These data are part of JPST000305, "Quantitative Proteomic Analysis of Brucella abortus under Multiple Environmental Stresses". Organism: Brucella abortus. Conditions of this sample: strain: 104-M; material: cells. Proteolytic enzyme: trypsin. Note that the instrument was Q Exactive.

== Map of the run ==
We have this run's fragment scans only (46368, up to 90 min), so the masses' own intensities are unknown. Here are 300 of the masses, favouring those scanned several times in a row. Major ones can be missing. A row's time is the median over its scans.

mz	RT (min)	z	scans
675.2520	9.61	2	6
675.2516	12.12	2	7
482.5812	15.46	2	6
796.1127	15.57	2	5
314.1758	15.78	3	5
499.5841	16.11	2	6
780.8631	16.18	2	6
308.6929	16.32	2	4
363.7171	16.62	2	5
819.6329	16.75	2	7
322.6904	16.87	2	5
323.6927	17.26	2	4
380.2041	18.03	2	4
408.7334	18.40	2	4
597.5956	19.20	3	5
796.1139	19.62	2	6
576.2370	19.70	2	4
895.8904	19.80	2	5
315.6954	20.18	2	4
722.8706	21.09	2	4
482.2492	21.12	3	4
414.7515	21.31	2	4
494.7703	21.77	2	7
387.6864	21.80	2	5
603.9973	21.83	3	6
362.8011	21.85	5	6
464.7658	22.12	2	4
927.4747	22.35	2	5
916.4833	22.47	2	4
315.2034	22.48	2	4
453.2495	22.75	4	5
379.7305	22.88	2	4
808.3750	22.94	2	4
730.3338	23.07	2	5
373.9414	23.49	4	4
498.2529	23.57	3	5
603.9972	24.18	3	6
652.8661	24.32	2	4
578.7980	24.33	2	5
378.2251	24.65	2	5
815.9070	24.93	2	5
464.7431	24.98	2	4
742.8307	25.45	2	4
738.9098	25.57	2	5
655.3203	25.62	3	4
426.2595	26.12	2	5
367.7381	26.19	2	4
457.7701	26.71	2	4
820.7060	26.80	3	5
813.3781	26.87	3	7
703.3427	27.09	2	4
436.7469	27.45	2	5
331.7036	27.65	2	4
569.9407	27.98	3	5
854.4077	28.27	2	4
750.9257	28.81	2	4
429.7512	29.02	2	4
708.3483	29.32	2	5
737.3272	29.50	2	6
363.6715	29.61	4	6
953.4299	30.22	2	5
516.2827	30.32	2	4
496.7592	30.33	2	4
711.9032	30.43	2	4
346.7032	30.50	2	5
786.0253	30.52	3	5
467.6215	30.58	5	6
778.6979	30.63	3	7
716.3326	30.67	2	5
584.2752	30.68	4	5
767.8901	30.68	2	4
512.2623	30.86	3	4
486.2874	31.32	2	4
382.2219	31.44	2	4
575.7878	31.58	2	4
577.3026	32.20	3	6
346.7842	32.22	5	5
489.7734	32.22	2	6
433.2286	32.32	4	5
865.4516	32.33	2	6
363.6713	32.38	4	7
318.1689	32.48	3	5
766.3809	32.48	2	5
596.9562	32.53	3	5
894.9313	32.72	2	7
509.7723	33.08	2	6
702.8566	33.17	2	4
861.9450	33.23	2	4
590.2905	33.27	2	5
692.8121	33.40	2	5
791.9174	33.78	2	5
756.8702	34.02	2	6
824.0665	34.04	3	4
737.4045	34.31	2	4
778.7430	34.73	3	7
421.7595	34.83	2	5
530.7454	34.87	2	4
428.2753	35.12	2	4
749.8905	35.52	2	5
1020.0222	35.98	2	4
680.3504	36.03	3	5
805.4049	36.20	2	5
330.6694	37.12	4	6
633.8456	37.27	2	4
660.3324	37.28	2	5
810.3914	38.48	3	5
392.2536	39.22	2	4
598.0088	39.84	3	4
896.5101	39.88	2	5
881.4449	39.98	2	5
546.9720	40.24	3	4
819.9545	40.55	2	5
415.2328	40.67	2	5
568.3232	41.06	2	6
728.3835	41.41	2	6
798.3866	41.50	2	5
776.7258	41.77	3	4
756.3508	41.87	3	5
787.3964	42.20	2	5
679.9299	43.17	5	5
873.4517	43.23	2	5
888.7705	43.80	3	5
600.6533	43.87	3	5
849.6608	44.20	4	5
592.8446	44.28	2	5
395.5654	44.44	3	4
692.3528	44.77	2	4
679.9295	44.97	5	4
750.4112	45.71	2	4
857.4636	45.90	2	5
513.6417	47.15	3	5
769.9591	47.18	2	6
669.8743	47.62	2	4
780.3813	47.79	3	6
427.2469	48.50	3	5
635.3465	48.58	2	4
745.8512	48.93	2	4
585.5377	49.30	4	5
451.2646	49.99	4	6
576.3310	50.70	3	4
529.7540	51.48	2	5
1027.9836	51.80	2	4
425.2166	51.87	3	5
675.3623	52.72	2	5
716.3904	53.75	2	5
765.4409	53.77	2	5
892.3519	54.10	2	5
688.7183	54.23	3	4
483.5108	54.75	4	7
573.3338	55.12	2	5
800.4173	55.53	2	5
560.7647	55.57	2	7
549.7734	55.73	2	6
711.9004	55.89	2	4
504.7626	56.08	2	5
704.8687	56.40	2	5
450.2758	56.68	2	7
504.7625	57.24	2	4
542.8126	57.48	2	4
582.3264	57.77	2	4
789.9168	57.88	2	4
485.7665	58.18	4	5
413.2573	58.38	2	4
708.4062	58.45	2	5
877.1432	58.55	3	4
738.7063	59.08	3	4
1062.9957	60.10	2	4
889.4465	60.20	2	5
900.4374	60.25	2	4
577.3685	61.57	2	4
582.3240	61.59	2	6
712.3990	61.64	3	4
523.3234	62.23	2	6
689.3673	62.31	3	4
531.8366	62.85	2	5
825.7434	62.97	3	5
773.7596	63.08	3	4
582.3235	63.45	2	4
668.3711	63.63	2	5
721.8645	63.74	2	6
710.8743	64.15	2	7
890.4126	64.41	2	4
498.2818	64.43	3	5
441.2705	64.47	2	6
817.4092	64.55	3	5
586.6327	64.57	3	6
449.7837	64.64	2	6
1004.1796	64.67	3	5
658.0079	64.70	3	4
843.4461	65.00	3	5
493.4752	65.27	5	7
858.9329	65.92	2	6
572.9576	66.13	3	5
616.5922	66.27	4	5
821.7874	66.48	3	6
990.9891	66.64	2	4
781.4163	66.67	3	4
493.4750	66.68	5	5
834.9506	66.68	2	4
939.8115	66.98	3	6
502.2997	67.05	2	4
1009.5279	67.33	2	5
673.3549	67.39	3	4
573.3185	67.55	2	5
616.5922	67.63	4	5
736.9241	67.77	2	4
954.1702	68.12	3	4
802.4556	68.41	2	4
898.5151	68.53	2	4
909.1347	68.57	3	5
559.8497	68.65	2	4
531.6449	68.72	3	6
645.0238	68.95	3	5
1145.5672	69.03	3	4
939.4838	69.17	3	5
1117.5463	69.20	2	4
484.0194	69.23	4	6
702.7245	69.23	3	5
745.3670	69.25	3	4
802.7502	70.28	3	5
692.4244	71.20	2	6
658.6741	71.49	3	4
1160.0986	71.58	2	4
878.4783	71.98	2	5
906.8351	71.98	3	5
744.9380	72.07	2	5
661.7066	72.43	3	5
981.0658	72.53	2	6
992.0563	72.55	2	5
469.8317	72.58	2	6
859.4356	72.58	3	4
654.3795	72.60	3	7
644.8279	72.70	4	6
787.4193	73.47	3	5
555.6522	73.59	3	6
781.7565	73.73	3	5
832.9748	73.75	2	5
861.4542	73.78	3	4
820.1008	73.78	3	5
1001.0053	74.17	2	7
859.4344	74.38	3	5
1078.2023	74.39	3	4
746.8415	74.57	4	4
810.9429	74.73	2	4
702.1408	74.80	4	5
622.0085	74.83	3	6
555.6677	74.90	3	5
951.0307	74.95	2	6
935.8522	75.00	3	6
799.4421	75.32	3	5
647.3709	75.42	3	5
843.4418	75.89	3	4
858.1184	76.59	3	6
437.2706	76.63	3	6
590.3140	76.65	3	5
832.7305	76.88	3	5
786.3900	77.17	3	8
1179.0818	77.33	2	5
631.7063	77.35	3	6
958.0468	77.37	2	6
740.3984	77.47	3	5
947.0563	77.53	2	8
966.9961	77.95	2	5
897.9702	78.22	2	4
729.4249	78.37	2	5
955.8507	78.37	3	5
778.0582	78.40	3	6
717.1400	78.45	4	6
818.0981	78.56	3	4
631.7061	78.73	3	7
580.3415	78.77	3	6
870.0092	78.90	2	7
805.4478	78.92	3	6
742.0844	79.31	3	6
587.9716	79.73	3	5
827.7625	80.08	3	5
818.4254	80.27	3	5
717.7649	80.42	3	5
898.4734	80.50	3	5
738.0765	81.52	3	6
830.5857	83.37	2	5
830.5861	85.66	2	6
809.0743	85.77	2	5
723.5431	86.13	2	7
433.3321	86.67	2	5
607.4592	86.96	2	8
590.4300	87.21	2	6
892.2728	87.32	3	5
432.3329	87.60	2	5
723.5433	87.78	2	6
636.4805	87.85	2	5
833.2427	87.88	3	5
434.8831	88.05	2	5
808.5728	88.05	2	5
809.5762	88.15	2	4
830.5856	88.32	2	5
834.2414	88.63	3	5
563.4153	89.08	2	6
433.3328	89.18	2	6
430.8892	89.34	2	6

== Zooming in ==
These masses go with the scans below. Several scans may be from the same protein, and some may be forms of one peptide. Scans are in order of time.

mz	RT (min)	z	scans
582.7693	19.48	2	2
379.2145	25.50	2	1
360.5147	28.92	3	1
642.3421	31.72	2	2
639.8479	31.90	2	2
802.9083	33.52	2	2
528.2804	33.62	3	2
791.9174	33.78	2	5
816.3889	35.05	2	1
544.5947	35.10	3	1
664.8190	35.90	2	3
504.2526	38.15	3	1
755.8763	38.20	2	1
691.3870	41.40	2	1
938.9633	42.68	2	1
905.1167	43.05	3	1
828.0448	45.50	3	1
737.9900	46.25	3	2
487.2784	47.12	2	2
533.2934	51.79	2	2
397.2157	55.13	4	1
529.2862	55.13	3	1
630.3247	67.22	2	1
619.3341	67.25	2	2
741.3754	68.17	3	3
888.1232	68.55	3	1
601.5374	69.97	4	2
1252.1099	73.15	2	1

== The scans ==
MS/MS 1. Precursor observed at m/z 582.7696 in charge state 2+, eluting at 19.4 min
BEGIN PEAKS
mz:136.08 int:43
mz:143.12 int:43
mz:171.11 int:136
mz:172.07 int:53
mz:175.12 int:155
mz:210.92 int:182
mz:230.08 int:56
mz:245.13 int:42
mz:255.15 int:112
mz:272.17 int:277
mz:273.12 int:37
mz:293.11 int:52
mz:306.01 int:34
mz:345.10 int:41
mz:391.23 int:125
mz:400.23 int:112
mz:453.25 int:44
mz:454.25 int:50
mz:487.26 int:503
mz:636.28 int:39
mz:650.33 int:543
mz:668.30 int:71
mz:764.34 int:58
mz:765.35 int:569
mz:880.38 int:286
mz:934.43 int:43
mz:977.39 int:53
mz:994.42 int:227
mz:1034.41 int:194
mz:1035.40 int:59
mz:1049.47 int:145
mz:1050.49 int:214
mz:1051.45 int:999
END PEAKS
Peptide call: IGNDDYSQPR (secure, 99%)
From: Catalase (katA, P0A327)
Fragment assignments: imm(Y) = 136.08, a2 = 143.12, b2 = 171.11, internal GN = 172.07, y1 = 175.12, internal ND = 230.08, y2-NH3 = 255.15, y2 = 272.17, internal NDD = 345.10, y3 = 400.23, y4 = 487.26, y5 = 650.33, y6 = 765.35, y7 = 880.38, y8-NH3 = 977.39, y8 = 994.42, y9-NH3 = 1034.41, y9 = 1051.45

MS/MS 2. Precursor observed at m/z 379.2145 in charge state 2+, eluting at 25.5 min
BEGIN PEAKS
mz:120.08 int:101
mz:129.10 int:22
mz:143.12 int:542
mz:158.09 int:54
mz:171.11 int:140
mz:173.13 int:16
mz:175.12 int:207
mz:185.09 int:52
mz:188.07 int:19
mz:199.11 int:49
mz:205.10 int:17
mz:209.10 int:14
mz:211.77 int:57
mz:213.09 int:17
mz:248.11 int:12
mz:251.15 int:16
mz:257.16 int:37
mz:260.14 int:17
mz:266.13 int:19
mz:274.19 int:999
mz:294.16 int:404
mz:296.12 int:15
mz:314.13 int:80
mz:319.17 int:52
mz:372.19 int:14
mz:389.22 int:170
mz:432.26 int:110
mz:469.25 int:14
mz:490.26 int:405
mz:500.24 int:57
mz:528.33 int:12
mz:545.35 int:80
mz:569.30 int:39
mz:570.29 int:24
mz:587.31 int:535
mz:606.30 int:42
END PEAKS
Peptide call: GLPTDVR (secure, 99%)
From: Catalase (katA, P0A327)
Fragment assignments: a2 = 143.12, y1-NH3 = 158.09, b2 = 171.11, y1 = 175.12, internal PT = 199.11, y2-NH3 = 257.16, y2 = 274.19, y5++ = 294.16, internal PTD-H2O = 296.12, internal PTD = 314.13, y3-NH3 = 372.19, y3 = 389.22, y4 = 490.26, y5-H2O = 569.30, y5-NH3 = 570.29, y5 = 587.31

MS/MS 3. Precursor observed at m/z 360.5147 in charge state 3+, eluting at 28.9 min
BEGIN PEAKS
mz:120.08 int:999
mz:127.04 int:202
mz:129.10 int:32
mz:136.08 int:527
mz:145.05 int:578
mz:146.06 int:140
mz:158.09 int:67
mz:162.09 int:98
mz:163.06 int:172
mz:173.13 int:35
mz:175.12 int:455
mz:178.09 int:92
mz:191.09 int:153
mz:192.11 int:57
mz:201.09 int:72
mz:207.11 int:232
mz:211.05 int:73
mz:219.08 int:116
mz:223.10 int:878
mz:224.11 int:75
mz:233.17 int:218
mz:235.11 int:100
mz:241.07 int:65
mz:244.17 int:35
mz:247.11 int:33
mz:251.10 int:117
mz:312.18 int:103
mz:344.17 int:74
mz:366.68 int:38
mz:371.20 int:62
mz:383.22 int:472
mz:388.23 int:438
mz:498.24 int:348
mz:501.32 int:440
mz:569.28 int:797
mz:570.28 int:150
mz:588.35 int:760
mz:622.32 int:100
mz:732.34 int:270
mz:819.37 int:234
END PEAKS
Peptide call: IFSYADAHR (secure, 99%)
From: Catalase (katA, P0A327)
Fragment assignments: imm(F) = 120.08, imm(Y) = 136.08, y1-NH3 = 158.09, y1 = 175.12, y3++ = 192.11, internal FS-CO = 207.11, a2 = 233.17, internal FS = 235.11, internal SY = 251.10, y2 = 312.18, y6++ = 366.68, y3 = 383.22, y4 = 498.24, y5 = 569.28, y6 = 732.34, y7 = 819.37

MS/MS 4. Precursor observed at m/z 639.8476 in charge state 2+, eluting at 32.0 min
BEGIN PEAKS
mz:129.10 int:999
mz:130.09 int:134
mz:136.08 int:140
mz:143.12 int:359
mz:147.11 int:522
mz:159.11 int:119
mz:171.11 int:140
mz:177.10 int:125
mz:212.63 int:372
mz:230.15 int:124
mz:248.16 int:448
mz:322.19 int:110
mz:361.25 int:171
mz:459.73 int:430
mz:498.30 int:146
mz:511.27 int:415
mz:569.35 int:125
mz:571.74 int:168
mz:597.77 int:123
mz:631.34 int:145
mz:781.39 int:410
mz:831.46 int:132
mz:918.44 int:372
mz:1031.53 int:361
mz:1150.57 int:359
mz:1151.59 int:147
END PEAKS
Peptide call: unassigned

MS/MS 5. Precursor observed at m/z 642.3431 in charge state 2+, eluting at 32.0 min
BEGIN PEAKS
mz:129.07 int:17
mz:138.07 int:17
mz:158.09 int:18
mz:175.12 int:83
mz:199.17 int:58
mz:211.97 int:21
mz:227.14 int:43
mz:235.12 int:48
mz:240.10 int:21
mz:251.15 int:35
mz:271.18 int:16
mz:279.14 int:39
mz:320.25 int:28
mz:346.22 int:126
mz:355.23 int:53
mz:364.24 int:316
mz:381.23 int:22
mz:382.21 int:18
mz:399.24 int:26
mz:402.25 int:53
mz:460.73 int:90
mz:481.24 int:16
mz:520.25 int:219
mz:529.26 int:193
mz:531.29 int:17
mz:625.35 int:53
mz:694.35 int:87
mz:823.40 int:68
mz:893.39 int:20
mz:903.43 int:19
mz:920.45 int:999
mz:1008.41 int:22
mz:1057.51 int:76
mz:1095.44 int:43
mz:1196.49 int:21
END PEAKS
Peptide call: LIHPEYEAGVR (secure, 99%)
From: Catalase (katA, P0A327)
Fragment assignments: internal AG = 129.07, y1-NH3 = 158.09, y1 = 175.12, internal HP = 235.12, internal IH = 251.15, b3 = 364.24, y4 = 402.25, y8++ = 460.73, y9-H2O++ = 520.25, y9++ = 529.26, y5 = 531.29, y6 = 694.35, y7 = 823.40, y8-NH3 = 903.43, y8 = 920.45, y9 = 1057.51

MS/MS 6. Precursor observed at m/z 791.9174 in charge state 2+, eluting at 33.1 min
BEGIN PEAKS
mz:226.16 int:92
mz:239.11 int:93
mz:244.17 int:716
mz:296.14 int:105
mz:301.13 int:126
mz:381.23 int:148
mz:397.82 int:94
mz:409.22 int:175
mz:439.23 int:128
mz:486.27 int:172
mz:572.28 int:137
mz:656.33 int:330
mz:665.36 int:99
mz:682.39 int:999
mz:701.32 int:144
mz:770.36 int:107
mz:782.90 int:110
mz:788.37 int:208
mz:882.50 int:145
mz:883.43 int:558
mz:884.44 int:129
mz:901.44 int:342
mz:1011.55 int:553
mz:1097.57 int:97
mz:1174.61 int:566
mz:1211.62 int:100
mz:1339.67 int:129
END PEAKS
Peptide call: LGTHYESIPVNQPK (secure, 99%)
From: Catalase (katA, P0A327)
Fragment assignments: y2-H2O = 226.16, internal TH = 239.11, y2 = 244.17, internal HY = 301.13, a4 = 381.23, b4 = 409.22, internal PVNQ = 439.23, y4 = 486.27, b5 = 572.28, y11++ = 656.33, y6-NH3 = 665.36, y6 = 682.39, b6 = 701.32, b7-H2O = 770.36, p-H2O++ = 782.90, b7 = 788.37, y8 = 882.50, b8-H2O = 883.43, b8 = 901.44, y9 = 1011.55, b10 = 1097.57, y10 = 1174.61, b11 = 1211.62, b12 = 1339.67

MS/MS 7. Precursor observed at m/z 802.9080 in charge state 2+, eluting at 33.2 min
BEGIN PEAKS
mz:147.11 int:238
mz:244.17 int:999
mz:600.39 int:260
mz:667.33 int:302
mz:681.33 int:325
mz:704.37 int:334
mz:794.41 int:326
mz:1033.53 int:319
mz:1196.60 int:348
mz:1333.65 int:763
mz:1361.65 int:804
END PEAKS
Peptide call: LGTHYESIPVNQPK plus a sodium ion in place of a proton (+21.982 Da), site not determined (uncertain, 40%)
From: Catalase (katA, P0A327), if the peptide is right
Fragment assignments: y1 = 147.11, y2 = 244.17, y11++ = 667.33, b12++ = 681.33, p-NH3++ = 794.41, y9 = 1033.53, y10 = 1196.60, y11 = 1333.65, b12 = 1361.65

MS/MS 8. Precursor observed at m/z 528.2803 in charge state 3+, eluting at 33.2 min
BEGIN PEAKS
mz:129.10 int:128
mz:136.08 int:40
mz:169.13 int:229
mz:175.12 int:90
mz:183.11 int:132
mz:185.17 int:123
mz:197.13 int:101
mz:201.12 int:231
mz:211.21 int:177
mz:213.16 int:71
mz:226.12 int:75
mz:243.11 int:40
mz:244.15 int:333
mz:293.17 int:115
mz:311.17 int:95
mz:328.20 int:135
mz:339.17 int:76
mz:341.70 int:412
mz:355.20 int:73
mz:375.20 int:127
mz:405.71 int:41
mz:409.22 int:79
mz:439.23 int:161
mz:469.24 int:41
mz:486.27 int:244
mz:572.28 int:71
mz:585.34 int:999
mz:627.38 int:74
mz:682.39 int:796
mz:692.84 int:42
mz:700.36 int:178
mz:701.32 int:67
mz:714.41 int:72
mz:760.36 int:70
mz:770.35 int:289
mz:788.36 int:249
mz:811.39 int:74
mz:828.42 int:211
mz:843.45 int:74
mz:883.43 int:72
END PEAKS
The same neutral mass as scan 6, at another charge and at about the same time. The peaks in common include scan 6's b4, b5, b6, b7, y4 and y6.
Peptide call: LGTHYESIPVNQPK (secure, 99%)
From: Catalase (katA, P0A327)
Fragment assignments: y1-H2O = 129.10, imm(Y) = 136.08, internal PV-CO = 169.13, internal SI-H2O = 183.11, internal PV = 197.13, internal SI = 201.12, internal NQ = 243.11, y5++ = 293.17, internal PVN = 311.17, y6++ = 341.70, y3-NH3 = 355.20, b4 = 409.22, internal PVNQ = 439.23, y4-NH3 = 469.24, y4 = 486.27, b5 = 572.28, y5 = 585.34, y6 = 682.39, b6 = 701.32, a7 = 760.36, b7-H2O = 770.35, b7 = 788.36, b8-H2O = 883.43

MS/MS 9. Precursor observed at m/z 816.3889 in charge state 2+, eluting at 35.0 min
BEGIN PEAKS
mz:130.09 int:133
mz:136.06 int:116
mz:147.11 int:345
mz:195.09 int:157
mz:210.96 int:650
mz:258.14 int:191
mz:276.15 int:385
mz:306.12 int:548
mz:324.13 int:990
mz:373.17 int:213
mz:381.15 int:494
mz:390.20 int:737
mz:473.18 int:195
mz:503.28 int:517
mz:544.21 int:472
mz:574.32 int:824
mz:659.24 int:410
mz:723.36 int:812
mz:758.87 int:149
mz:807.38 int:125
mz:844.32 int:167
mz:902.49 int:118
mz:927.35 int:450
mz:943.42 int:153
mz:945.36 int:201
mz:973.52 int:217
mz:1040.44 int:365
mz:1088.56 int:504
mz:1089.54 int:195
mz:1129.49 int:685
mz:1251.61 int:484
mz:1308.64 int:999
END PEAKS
Peptide call: DAHGYDANTIALNEK (secure, 99%)
From: Catalase (katA, P0A327)
Fragment assignments: y1-NH3 = 130.09, y1 = 147.11, internal HG = 195.09, y2-H2O = 258.14, y2 = 276.15, b3-H2O = 306.12, b3 = 324.13, y3-NH3 = 373.17, b4 = 381.15, y3 = 390.20, b9++ = 473.18, y4 = 503.28, b5 = 544.21, y5 = 574.32, b6 = 659.24, y13++ = 723.36, y14++ = 758.87, p-H2O++ = 807.38, b8 = 844.32, y8 = 902.49, b9-H2O = 927.35, b9 = 945.36, y9 = 973.52, b10-H2O = 1040.44, y10 = 1088.56, b11 = 1129.49, y11 = 1251.61, y12 = 1308.64

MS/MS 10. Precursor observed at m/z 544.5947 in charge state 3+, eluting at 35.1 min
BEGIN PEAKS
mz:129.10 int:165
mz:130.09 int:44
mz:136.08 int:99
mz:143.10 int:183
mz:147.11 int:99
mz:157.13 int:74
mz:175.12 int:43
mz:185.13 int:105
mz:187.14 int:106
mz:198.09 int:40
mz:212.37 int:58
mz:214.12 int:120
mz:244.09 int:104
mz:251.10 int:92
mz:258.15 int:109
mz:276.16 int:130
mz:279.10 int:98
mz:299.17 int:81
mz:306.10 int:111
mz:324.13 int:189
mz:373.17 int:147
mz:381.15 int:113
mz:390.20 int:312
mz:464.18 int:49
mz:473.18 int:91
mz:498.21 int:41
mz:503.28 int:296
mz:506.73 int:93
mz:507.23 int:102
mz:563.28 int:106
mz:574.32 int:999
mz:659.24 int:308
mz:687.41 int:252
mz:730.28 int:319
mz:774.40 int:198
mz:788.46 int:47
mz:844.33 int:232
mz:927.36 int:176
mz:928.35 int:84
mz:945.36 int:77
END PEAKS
Same neutral mass as scan 9, in a different charge state and at about the same time. Recurring here: that scan's b8, b9, b9++, y1, y2, y3, y4 and y5.
Peptide call: DAHGYDANTIALNEK (secure, 99%)
From: Catalase (katA, P0A327)
Fragment assignments: y1-H2O = 129.10, y1-NH3 = 130.09, imm(Y) = 136.08, y1 = 147.11, internal IA-CO = 157.13, internal IA = 185.13, internal NE = 244.09, internal YD-CO = 251.10, y2-H2O = 258.15, y2 = 276.16, internal YD = 279.10, internal ALN = 299.17, b3 = 324.13, y3-NH3 = 373.17, b4 = 381.15, y3 = 390.20, b9-H2O++ = 464.18, b9++ = 473.18, y4 = 503.28, y5 = 574.32, b6 = 659.24, y6 = 687.41, b7 = 730.28, y7 = 788.46, b8 = 844.33, b9-H2O = 927.36, b9-NH3 = 928.35, b9 = 945.36

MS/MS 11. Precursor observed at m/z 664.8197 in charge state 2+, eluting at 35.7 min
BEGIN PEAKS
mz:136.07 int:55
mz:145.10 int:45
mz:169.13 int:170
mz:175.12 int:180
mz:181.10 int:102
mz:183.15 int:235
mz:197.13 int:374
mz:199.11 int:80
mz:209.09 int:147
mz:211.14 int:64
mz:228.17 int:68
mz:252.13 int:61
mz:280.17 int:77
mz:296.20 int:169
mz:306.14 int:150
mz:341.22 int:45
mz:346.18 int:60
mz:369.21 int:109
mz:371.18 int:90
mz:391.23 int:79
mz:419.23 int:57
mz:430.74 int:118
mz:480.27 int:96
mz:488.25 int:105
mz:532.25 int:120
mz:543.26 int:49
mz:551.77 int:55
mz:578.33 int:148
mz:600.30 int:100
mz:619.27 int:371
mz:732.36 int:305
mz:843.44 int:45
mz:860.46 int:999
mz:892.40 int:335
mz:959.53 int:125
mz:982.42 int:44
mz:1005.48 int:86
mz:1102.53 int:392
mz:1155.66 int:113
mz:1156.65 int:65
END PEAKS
Peptide call: EPPLC(+57.02)ISGNADR (secure, 99%)
From: Catalase (katA, P0A327)
Fragment assignments: y1 = 175.12, a2 = 199.11, b2-H2O = 209.09, b3-H2O = 306.14, internal PLC(+57.02) = 371.18, b4-H2O = 419.23, y5 = 532.25, y10-NH3++ = 543.26, y10++ = 551.77, y11++ = 600.30, y6 = 619.27, y7 = 732.36, y8 = 892.40, y9 = 1005.48, y10 = 1102.53

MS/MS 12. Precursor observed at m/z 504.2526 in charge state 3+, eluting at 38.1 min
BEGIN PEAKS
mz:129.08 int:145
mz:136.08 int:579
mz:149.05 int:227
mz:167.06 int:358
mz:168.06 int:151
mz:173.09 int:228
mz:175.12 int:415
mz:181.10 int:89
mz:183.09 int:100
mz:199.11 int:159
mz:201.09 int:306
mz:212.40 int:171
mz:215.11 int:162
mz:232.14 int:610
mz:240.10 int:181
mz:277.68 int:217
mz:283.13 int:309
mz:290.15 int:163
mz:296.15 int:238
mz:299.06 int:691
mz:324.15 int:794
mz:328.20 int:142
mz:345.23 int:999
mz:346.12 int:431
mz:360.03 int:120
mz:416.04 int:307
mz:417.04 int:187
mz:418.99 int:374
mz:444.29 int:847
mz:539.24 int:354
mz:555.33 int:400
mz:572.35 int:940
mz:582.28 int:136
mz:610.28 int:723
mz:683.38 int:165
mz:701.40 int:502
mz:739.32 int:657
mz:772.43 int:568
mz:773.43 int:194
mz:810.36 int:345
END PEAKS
Peptide call: HWTNAEAEQVIGR (secure, 99%)
From: Catalase (katA, P0A327)
Fragment assignments: internal AE-CO = 173.09, y1 = 175.12, internal AE = 201.09, y2-NH3 = 215.11, y2 = 232.14, a2 = 296.15, b2 = 324.15, y3-NH3 = 328.20, y3 = 345.23, y4 = 444.29, b4 = 539.24, y5-NH3 = 555.33, y5 = 572.35, a5 = 582.28, b5 = 610.28, y6-H2O = 683.38, y6 = 701.40, b6 = 739.32, y7 = 772.43, b7 = 810.36

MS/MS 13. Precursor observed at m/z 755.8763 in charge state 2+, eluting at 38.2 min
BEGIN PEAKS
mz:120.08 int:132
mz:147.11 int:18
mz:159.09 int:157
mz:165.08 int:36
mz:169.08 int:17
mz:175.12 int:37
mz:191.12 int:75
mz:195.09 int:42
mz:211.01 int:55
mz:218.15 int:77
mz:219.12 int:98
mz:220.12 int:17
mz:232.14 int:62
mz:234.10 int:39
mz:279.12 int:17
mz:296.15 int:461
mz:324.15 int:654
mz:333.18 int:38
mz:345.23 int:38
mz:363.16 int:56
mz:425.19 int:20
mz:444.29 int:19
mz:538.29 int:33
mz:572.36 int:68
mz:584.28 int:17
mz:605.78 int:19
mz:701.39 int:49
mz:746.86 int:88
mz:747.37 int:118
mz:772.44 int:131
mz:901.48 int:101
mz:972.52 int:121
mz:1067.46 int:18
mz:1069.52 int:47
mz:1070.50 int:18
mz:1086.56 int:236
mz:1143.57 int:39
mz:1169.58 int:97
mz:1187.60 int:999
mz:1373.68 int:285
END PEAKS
Same neutral mass as scan 12, at another charge and at about the same time. The peaks in common include that scan's b2, y1, y2, y3, y4, y5, y6 and y7.
Peptide call: HWTNAEAEQVIGR (secure, 99%)
From: Catalase (katA, P0A327)
Fragment assignments: imm(W) = 159.09, y1 = 175.12, y2 = 232.14, a2 = 296.15, b2 = 324.15, y3 = 345.23, b3 = 425.19, y4 = 444.29, y5 = 572.36, y6 = 701.39, p-NH3++ = 747.37, y7 = 772.44, y8 = 901.48, y9 = 972.52, b9 = 1067.46, y10 = 1086.56, y11-H2O = 1169.58, y11 = 1187.60, y12 = 1373.68

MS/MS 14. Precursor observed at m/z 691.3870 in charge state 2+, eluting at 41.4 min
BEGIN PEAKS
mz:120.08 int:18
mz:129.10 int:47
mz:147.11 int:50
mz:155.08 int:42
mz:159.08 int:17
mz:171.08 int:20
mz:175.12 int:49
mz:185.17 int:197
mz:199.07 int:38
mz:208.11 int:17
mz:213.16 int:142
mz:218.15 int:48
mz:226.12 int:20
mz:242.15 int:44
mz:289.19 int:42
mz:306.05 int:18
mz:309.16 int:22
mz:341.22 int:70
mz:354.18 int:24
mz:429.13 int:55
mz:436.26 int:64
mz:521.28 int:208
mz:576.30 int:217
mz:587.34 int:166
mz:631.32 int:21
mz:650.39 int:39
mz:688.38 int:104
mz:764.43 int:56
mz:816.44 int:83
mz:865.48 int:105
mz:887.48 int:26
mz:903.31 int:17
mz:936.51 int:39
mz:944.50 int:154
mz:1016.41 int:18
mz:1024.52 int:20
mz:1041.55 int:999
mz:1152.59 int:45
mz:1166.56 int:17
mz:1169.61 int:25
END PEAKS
Peptide call: VLQPGAQTPMLAR (secure, 99%)
From: Catalase (katA, P0A327)
Fragment assignments: internal PG = 155.08, y1 = 175.12, a2 = 185.17, b2 = 213.16, internal QP = 226.12, internal LQ = 242.15, b3 = 341.22, internal QPGA = 354.18, y10++ = 521.28, y11-H2O++ = 576.30, y5 = 587.34, y6 = 688.38, y7 = 816.44, y8 = 887.48, y9 = 944.50, y10-NH3 = 1024.52, y10 = 1041.55, y11-NH3 = 1152.59, y11 = 1169.61
Probably co-isolated: ESDDATNTLFAAK/2 at m/z 691.83, with y1 = 147.11, y2 = 218.15, y3 = 289.19, y4 = 436.26, y7 = 764.43, y8 = 865.48, y9 = 936.51

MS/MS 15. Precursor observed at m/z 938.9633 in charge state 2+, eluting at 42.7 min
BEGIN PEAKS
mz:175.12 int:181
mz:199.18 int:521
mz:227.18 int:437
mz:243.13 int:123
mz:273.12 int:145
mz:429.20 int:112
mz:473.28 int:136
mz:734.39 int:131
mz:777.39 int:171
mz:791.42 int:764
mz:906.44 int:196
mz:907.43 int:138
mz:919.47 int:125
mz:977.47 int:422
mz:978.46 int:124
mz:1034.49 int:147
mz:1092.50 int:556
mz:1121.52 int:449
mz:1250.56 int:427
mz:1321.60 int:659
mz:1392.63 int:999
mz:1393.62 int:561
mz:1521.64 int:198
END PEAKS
Peptide call: no reliable match

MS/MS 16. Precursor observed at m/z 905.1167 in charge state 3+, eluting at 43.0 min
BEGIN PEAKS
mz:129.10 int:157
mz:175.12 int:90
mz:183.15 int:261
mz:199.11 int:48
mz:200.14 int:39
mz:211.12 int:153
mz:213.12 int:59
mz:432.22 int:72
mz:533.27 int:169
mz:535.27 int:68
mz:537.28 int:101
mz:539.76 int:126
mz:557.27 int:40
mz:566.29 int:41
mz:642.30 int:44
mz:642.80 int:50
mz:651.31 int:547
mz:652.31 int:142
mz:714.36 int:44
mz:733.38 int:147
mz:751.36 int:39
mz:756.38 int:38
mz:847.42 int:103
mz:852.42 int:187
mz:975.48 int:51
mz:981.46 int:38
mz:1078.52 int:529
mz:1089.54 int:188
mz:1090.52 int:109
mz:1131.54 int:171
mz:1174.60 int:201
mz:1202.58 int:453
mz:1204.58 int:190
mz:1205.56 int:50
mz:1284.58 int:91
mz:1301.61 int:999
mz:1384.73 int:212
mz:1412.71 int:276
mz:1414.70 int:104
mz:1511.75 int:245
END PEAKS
Peptide call: TDRPIMTTSAGAPIPDNQNSLTAGER (secure, 99%)
From: Catalase (katA, P0A327)
Fragment assignments: y1 = 175.12, y4 = 432.22, y5 = 533.27, b11-H2O++ = 557.27, b11++ = 566.29, y12-H2O++ = 642.30, y12-NH3++ = 642.80, y12++ = 651.31, b6 = 714.36, y7 = 733.38, y14++ = 756.38, y8 = 847.42, y9 = 975.48, y10 = 1089.54, b11 = 1131.54, a12 = 1174.60, b12 = 1202.58, y11 = 1204.58, y12-NH3 = 1284.58, y12 = 1301.61, a14 = 1384.73, b14 = 1412.71, y13 = 1414.70, y14 = 1511.75

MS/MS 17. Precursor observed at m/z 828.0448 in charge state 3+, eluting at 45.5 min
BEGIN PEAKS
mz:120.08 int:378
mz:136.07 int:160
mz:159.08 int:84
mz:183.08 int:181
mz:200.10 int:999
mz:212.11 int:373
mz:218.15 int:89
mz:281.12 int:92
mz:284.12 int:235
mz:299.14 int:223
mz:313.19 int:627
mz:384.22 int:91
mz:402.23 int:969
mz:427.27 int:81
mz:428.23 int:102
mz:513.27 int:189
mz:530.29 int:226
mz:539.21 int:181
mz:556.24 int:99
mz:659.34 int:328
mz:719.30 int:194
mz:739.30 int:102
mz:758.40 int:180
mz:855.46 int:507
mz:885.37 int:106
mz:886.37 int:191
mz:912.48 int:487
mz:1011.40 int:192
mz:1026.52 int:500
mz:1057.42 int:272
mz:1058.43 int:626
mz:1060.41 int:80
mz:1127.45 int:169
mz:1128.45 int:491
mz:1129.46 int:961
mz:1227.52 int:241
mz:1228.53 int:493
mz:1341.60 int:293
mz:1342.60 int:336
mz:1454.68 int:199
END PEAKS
Peptide call: TGNPDAYYEPNSFNGPVEQPSAK (secure, 99%)
From: Catalase (katA, P0A327)
Fragment assignments: imm(F) = 120.08, b2 = 159.08, y2 = 218.15, internal PNS-H2O = 281.12, internal PDA = 284.12, internal PNS = 299.14, y4-H2O = 384.22, y4 = 402.23, y8++ = 428.23, y5-NH3 = 513.27, y5 = 530.29, b6-NH3 = 539.21, b6 = 556.24, y6 = 659.34, b7 = 719.30, internal PDAYYE = 739.30, y7 = 758.40, y8 = 855.46, y9 = 912.48, b9 = 1011.40, y10 = 1026.52, y14-NH3 = 1454.68

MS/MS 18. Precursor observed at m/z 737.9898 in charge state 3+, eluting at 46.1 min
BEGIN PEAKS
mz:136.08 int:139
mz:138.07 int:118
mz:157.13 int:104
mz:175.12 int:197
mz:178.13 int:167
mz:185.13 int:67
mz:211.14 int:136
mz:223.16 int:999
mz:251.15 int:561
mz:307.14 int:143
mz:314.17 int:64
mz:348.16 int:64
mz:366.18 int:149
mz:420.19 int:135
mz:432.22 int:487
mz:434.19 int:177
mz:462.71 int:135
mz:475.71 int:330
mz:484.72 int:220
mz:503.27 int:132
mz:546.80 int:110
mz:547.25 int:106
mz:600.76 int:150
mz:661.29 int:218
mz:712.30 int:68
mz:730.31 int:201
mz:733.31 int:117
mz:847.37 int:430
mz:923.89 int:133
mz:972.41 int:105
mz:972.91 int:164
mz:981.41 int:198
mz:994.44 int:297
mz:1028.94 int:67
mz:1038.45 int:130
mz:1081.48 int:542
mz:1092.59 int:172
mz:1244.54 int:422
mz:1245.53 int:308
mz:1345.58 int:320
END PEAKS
Peptide call: HIN(+0.98)GYGSHTYSFWNDAGER (secure, 99%)
From: Catalase (katA, P0A327)
Fragment assignments: imm(Y) = 136.08, y1 = 175.12, a2 = 223.16, b2 = 251.15, b3-H2O = 348.16, b3 = 366.18, y4 = 432.22, b8++ = 434.19, b9-H2O++ = 475.71, b9++ = 484.72, y5 = 547.25, b11-H2O++ = 600.76, y6 = 661.29, b7-H2O = 712.30, y12-NH3++ = 733.31, y7 = 847.37, y16++ = 923.89, y17-H2O++ = 972.41, y17-H2O++ isotope = 972.91, y17++ = 981.41, y8 = 994.44, y18-H2O++ = 1028.94, y9 = 1081.48, y10 = 1244.54, y11 = 1345.58

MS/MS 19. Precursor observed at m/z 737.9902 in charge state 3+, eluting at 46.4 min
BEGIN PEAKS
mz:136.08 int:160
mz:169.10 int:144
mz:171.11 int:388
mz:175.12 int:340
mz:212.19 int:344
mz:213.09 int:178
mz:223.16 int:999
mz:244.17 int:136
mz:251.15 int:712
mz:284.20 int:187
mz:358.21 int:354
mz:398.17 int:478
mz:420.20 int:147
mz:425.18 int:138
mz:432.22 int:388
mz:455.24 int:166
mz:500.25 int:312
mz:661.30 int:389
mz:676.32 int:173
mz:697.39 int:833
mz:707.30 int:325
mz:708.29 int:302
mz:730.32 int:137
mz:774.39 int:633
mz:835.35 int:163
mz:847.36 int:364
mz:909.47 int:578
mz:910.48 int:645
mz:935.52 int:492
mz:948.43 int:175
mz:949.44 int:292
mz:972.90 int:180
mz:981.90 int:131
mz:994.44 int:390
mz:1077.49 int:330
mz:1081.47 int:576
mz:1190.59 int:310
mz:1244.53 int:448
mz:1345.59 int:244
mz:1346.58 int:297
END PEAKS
The same precursor as scan 18 and at about the same time. Shared peaks include scan 18's y1, y4, y6, y7, y8, y9, y10 and y11.
Peptide call: HIN(+0.98)GYGSHTYSFWNDAGER (probable, 90%)
From: Catalase (katA, P0A327)
Fragment assignments: imm(Y) = 136.08, y1 = 175.12, a2 = 223.16, b2 = 251.15, internal YSF = 398.17, b8-H2O++ = 425.18, y4 = 432.22, y6 = 661.30, b7 = 730.32, y7 = 847.36, y17-NH3++ = 972.90, y8 = 994.44, y9 = 1081.47, y10 = 1244.53, y11 = 1345.59

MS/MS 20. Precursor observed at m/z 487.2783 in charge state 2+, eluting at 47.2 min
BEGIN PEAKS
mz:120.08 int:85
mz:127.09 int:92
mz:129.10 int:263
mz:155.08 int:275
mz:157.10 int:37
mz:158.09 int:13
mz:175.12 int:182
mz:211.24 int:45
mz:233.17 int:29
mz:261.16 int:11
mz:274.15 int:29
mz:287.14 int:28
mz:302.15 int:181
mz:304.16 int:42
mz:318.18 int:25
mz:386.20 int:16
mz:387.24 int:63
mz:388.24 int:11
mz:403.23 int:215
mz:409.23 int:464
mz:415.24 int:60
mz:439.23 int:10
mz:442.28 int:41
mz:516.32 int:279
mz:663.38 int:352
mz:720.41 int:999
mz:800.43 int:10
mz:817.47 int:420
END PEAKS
Peptide call: GVPGFIVER (secure, 99%)
From: Catalase (katA, P0A327)
Fragment assignments: imm(F) = 120.08, internal PG-CO = 127.09, a2 = 129.10, internal PG = 155.08, b2 = 157.10, y1-NH3 = 158.09, y1 = 175.12, internal FI-CO = 233.17, internal FI = 261.16, y2-NH3 = 287.14, internal PGF = 302.15, y2 = 304.16, internal GFI = 318.18, y3-NH3 = 386.20, y3 = 403.23, y7++ = 409.23, internal PGFI = 415.24, y4 = 516.32, y5 = 663.38, y6 = 720.41, y7-NH3 = 800.43, y7 = 817.47

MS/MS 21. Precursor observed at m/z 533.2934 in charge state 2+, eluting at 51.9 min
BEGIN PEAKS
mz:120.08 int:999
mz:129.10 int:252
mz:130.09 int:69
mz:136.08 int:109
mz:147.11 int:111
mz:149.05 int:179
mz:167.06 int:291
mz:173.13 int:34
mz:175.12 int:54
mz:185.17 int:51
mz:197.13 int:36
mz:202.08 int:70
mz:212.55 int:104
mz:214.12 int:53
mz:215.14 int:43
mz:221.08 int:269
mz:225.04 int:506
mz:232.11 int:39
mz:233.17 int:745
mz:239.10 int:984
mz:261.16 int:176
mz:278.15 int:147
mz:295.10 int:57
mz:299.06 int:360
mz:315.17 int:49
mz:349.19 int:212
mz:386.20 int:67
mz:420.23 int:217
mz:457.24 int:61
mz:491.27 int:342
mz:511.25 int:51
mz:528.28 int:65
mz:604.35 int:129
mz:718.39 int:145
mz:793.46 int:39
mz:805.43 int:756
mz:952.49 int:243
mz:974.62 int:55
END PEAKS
Peptide call: LFSNIAAAMK (secure, 99%)
From: Catalase (katA, P0A327)
Fragment assignments: imm(F) = 120.08, y1-H2O = 129.10, y1-NH3 = 130.09, y1 = 147.11, internal SN = 202.08, internal AAA = 214.12, a2 = 233.17, b2 = 261.16, y2 = 278.15, internal SNI = 315.17, y3 = 349.19, internal SNIA = 386.20, y4 = 420.23, y5 = 491.27, y6 = 604.35, y7 = 718.39, y8 = 805.43, y9 = 952.49

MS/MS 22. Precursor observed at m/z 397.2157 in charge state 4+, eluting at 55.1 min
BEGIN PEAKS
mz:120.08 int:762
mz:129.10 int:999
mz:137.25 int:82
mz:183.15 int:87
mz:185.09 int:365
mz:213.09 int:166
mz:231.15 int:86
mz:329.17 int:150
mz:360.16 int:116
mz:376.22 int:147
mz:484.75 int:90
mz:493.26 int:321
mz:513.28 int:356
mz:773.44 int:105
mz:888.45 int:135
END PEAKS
Peptide call: DPLKFPDFIHTQK (secure, 99%)
From: Catalase (katA, P0A327)
Fragment assignments: imm(F) = 120.08, y1-H2O = 129.10, a2 = 185.09, b2 = 213.09, y8+++ = 329.17, internal FPD = 360.16, y3 = 376.22, y8-NH3++ = 484.75, y8++ = 493.26, y4 = 513.28, y6 = 773.44, y7 = 888.45

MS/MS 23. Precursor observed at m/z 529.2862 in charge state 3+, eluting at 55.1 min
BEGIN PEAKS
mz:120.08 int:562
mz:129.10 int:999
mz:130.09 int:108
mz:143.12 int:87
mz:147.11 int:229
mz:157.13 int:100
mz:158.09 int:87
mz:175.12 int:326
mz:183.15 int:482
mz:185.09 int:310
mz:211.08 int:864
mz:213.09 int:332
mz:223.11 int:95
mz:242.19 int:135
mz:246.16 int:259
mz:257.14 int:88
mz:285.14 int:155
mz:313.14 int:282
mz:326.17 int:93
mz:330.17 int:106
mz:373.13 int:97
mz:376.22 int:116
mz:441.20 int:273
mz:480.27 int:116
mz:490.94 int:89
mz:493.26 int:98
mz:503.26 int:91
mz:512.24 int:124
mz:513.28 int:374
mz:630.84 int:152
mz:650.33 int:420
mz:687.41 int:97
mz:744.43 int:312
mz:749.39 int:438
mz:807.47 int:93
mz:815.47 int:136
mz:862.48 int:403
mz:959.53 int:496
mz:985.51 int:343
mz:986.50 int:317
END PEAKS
Same neutral mass as scan 22, in a different charge state and at about the same time. Recurring here: that scan's b2, y3, y4 and y8++.
Peptide call: DPLKFPDFIHTQK (secure, 99%)
From: Catalase (katA, P0A327)
Fragment assignments: imm(F) = 120.08, y1-H2O = 129.10, y1-NH3 = 130.09, y1 = 147.11, a2 = 185.09, b2 = 213.09, y4++ = 257.14, b3 = 326.17, y3 = 376.22, y12+++ = 490.94, y8++ = 493.26, y4 = 513.28, y10++ = 630.84, y8 = 985.51

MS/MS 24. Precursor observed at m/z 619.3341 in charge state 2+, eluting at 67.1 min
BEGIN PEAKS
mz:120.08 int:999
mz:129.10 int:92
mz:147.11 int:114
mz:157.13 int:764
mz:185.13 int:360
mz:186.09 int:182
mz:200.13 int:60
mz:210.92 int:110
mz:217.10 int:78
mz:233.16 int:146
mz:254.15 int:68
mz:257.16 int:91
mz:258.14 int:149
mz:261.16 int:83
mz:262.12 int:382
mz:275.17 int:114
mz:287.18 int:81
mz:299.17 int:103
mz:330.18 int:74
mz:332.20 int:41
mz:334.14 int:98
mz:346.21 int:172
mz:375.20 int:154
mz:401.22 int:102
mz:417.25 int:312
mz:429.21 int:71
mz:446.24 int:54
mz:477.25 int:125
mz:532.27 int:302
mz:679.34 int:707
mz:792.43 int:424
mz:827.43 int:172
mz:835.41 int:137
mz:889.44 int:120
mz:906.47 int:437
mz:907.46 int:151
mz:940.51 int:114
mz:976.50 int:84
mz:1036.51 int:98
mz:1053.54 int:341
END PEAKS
Peptide call: ALFNLFDAAQK (secure, 99%)
From: Catalase (katA, P0A327)
Fragment assignments: imm(F) = 120.08, y1-H2O = 129.10, y1 = 147.11, a2 = 157.13, b2 = 185.13, internal LF-CO = 233.16, y2-H2O = 257.16, internal LF = 261.16, internal FN = 262.12, y2 = 275.17, b3 = 332.20, internal FDA = 334.14, y3 = 346.21, internal LFN = 375.20, y4 = 417.25, b4-NH3 = 429.21, b4 = 446.24, y5 = 532.27, y6 = 679.34, y7 = 792.43, y8-NH3 = 889.44, y8 = 906.47, y9-NH3 = 1036.51, y9 = 1053.54

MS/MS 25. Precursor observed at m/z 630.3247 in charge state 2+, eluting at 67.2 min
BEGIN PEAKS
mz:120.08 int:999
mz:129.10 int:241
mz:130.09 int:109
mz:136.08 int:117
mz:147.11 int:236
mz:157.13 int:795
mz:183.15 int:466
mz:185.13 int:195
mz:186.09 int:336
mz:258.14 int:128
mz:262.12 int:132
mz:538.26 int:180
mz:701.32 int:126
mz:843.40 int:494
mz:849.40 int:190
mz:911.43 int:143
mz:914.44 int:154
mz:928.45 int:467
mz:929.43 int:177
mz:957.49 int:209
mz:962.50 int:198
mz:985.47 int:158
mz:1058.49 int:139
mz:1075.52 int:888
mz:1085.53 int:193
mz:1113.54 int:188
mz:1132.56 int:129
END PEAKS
Against scan 24, the neutral mass is about 21.98 Da heavier. The peaks in common include that scan's b2 and y1. Moved by the same mass: scan 24's y6 to 701.32, y8 to 928.45, y9 to 1075.52.
Peptide call: ALFNLFDAAQK, carrying a sodium ion in place of a proton (+21.982 Da) at an undetermined site (probable, 90%)
From: Catalase (katA, P0A327)
Fragment assignments: imm(F) = 120.08, y1-H2O = 129.10, y1-NH3 = 130.09, y1 = 147.11, a2 = 157.13, b2 = 185.13, y2-NH3 = 258.14, internal FN = 262.12, y9++ = 538.26, y6 = 701.32, b7 = 843.40, y8-NH3 = 911.43, b8 = 914.44, y8 = 928.45, a9 = 957.49, b9 = 985.47, y9-NH3 = 1058.49, y9 = 1075.52, a10 = 1085.53, b10 = 1113.54

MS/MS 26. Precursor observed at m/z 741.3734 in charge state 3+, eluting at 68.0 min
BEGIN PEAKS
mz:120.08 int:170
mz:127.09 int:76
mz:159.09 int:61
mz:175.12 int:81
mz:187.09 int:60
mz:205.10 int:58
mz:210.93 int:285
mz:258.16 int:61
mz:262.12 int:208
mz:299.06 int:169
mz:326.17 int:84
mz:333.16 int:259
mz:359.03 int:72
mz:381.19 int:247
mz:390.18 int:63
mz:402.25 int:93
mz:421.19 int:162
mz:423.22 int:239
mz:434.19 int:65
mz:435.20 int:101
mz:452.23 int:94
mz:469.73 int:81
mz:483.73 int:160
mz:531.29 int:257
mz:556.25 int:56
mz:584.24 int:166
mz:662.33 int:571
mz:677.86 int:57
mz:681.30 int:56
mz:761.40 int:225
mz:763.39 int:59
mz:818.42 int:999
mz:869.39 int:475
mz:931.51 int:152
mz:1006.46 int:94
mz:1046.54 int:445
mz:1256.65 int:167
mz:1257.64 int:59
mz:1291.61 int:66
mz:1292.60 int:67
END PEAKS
Peptide call: VWPHADYPPIDIGVMELNR (secure, 99%)
From: Catalase (katA, P0A327)
Fragment assignments: imm(W) = 159.09, y1 = 175.12, a2 = 258.16, internal PID = 326.17, y3 = 402.25, internal PHAD = 421.19, internal PPID = 423.22, b7++ = 435.20, b8++ = 483.73, y4 = 531.29, internal PHADY = 584.24, y5 = 662.33, internal PHADYP = 681.30, y6 = 761.40, y7 = 818.42, b7 = 869.39, y8 = 931.51, y9 = 1046.54, y11 = 1256.65, b11 = 1291.61

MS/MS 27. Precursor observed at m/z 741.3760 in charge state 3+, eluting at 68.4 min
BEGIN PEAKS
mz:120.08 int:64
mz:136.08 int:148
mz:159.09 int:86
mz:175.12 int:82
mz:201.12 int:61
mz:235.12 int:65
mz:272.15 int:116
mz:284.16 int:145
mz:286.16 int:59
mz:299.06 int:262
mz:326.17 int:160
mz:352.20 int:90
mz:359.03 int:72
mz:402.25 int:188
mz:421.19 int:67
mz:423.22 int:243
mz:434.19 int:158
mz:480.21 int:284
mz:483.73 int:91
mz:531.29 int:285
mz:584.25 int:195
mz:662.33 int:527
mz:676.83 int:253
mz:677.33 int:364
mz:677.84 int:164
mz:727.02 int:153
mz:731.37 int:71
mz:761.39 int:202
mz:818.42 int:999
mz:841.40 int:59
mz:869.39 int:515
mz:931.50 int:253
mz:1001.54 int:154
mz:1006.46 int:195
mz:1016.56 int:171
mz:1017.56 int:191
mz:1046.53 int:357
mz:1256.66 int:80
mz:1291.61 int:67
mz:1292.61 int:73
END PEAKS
The same precursor as scan 26 and at about the same time. Shared peaks include scan 26's y3, y4, y5, y6, y7, y8, y9 and y11.
Peptide call: VWPHADYPPIDIGVMELNR (secure, 99%)
From: Catalase (katA, P0A327)
Fragment assignments: imm(Y) = 136.08, imm(W) = 159.09, y1 = 175.12, internal PH = 235.12, b2 = 286.16, internal PID = 326.17, y3 = 402.25, internal PPID = 423.22, b8++ = 483.73, y4 = 531.29, internal PHADY = 584.25, y5 = 662.33, b13++ = 731.37, y6 = 761.39, y7 = 818.42, a7 = 841.40, b7 = 869.39, y8 = 931.50, y9 = 1046.53, y11 = 1256.66, b11 = 1291.61, b11 isotope = 1292.61

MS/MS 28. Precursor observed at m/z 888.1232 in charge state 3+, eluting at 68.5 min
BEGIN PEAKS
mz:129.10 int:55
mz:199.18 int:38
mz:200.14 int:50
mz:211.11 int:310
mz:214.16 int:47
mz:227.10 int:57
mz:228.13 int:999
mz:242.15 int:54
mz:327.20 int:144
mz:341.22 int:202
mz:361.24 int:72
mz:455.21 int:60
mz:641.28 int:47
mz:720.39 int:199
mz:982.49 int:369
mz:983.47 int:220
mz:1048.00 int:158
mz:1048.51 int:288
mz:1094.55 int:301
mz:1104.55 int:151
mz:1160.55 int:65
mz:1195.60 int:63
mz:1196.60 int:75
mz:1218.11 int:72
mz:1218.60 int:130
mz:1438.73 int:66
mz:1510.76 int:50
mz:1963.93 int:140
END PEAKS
Peptide call: VQVQIMPELDADKTPYNPFDLTK (probable, 90%)
From: Catalase (katA, P0A327)
Fragment assignments: y1-H2O = 129.10, a2 = 200.14, b2-NH3 = 211.11, internal QI-CO = 214.16, internal PE = 227.10, b2 = 228.13, internal QI = 242.15, b3 = 327.20, internal VQI = 341.22, y3 = 361.24, internal PELD = 455.21, internal PELDAD = 641.28, y6 = 720.39, y17++ = 982.49, y18++ = 1048.00, y9 = 1094.55, y19++ = 1104.55, y10 = 1195.60, y10 isotope = 1196.60, y21++ = 1218.11, y21++ isotope = 1218.60, y12 = 1438.73

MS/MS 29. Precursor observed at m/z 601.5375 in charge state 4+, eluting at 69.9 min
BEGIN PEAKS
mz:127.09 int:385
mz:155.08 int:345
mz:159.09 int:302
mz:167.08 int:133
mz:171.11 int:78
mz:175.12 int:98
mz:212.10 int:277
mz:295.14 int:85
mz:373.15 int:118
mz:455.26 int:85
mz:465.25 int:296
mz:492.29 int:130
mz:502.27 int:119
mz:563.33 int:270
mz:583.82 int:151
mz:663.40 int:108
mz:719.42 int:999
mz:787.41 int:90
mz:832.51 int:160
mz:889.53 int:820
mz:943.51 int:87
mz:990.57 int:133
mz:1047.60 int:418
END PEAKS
Peptide call: no reliable match

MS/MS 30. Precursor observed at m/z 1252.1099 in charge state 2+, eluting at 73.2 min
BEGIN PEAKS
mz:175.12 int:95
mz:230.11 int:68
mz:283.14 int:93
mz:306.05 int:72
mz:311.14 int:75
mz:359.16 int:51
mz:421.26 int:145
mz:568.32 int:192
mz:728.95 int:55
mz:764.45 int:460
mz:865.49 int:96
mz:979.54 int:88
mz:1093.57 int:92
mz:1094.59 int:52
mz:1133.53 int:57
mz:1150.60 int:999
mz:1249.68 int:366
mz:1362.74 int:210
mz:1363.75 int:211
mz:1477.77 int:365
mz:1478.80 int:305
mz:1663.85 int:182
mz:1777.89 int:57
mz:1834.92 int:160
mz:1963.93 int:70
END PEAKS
Peptide call: FYTQEGNWDLVGNNTPVFFVR (secure, 99%)
From: Catalase (katA, P0A327)
Fragment assignments: y1 = 175.12, internal TQ = 230.11, a2 = 283.14, b2 = 311.14, internal TQE = 359.16, y3 = 421.26, y4 = 568.32, y6 = 764.45, y7 = 865.49, y8 = 979.54, y9 = 1093.57, y10 = 1150.60, y11 = 1249.68, y12 = 1362.74, y12 isotope = 1363.75, y13 = 1477.77, y14 = 1663.85, y15 = 1777.89, y16 = 1834.92, y17 = 1963.93

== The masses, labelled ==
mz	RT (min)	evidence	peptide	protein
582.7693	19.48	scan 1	IGNDDYSQPR	katA
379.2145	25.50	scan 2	GLPTDVR	katA
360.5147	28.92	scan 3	IFSYADAHR	katA
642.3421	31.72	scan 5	LIHPEYEAGVR	katA
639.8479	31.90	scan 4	unlabelled	-
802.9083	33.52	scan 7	LGTHYESIPVNQPK with a sodium ion in place of a proton (+21.982 Da); the site is not settled (only a guess)	katA, if the peptide is right
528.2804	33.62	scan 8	LGTHYESIPVNQPK	katA
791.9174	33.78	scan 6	LGTHYESIPVNQPK	katA
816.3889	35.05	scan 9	DAHGYDANTIALNEK	katA
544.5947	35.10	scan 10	DAHGYDANTIALNEK	katA
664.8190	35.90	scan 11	EPPLC(+57.02)ISGNADR	katA
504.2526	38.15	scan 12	HWTNAEAEQVIGR	katA
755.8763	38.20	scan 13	HWTNAEAEQVIGR	katA
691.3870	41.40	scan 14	VLQPGAQTPMLAR	katA
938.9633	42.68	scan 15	unlabelled	-
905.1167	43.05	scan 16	TDRPIMTTSAGAPIPDNQNSLTAGER	katA
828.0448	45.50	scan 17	TGNPDAYYEPNSFNGPVEQPSAK	katA
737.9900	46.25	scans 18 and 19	HIN(+0.98)GYGSHTYSFWNDAGER	katA
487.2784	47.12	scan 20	GVPGFIVER	katA
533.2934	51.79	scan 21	LFSNIAAAMK	katA
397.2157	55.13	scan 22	DPLKFPDFIHTQK	katA
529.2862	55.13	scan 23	DPLKFPDFIHTQK	katA
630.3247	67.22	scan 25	ALFNLFDAAQK plus a sodium ion in place of a proton (+21.982 Da), site not determined	katA
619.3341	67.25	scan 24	ALFNLFDAAQK	katA
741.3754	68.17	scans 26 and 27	VWPHADYPPIDIGVMELNR	katA
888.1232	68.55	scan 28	VQVQIMPELDADKTPYNPFDLTK	katA
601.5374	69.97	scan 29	unlabelled	-
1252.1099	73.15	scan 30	FYTQEGNWDLVGNNTPVFFVR	katA

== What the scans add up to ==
- Scans 1, 2, 3, 5, 6, 8, 9, 10, 11, 12, 13, 14, 16, 17, 18, 19, 20, 21, 22, 23, 24, 25, 26, 27, 28 and 30: 19 peptides of Catalase (katA, P0A327). These scans cover residues 2-27, 79-91, 115-148, 183-208, 223-235, 258-299, 334-342, 345-358, 378-412, 417-437, 440-458, 465-475 and 480-494 of its 499 residues. Scan 7 may belong here too.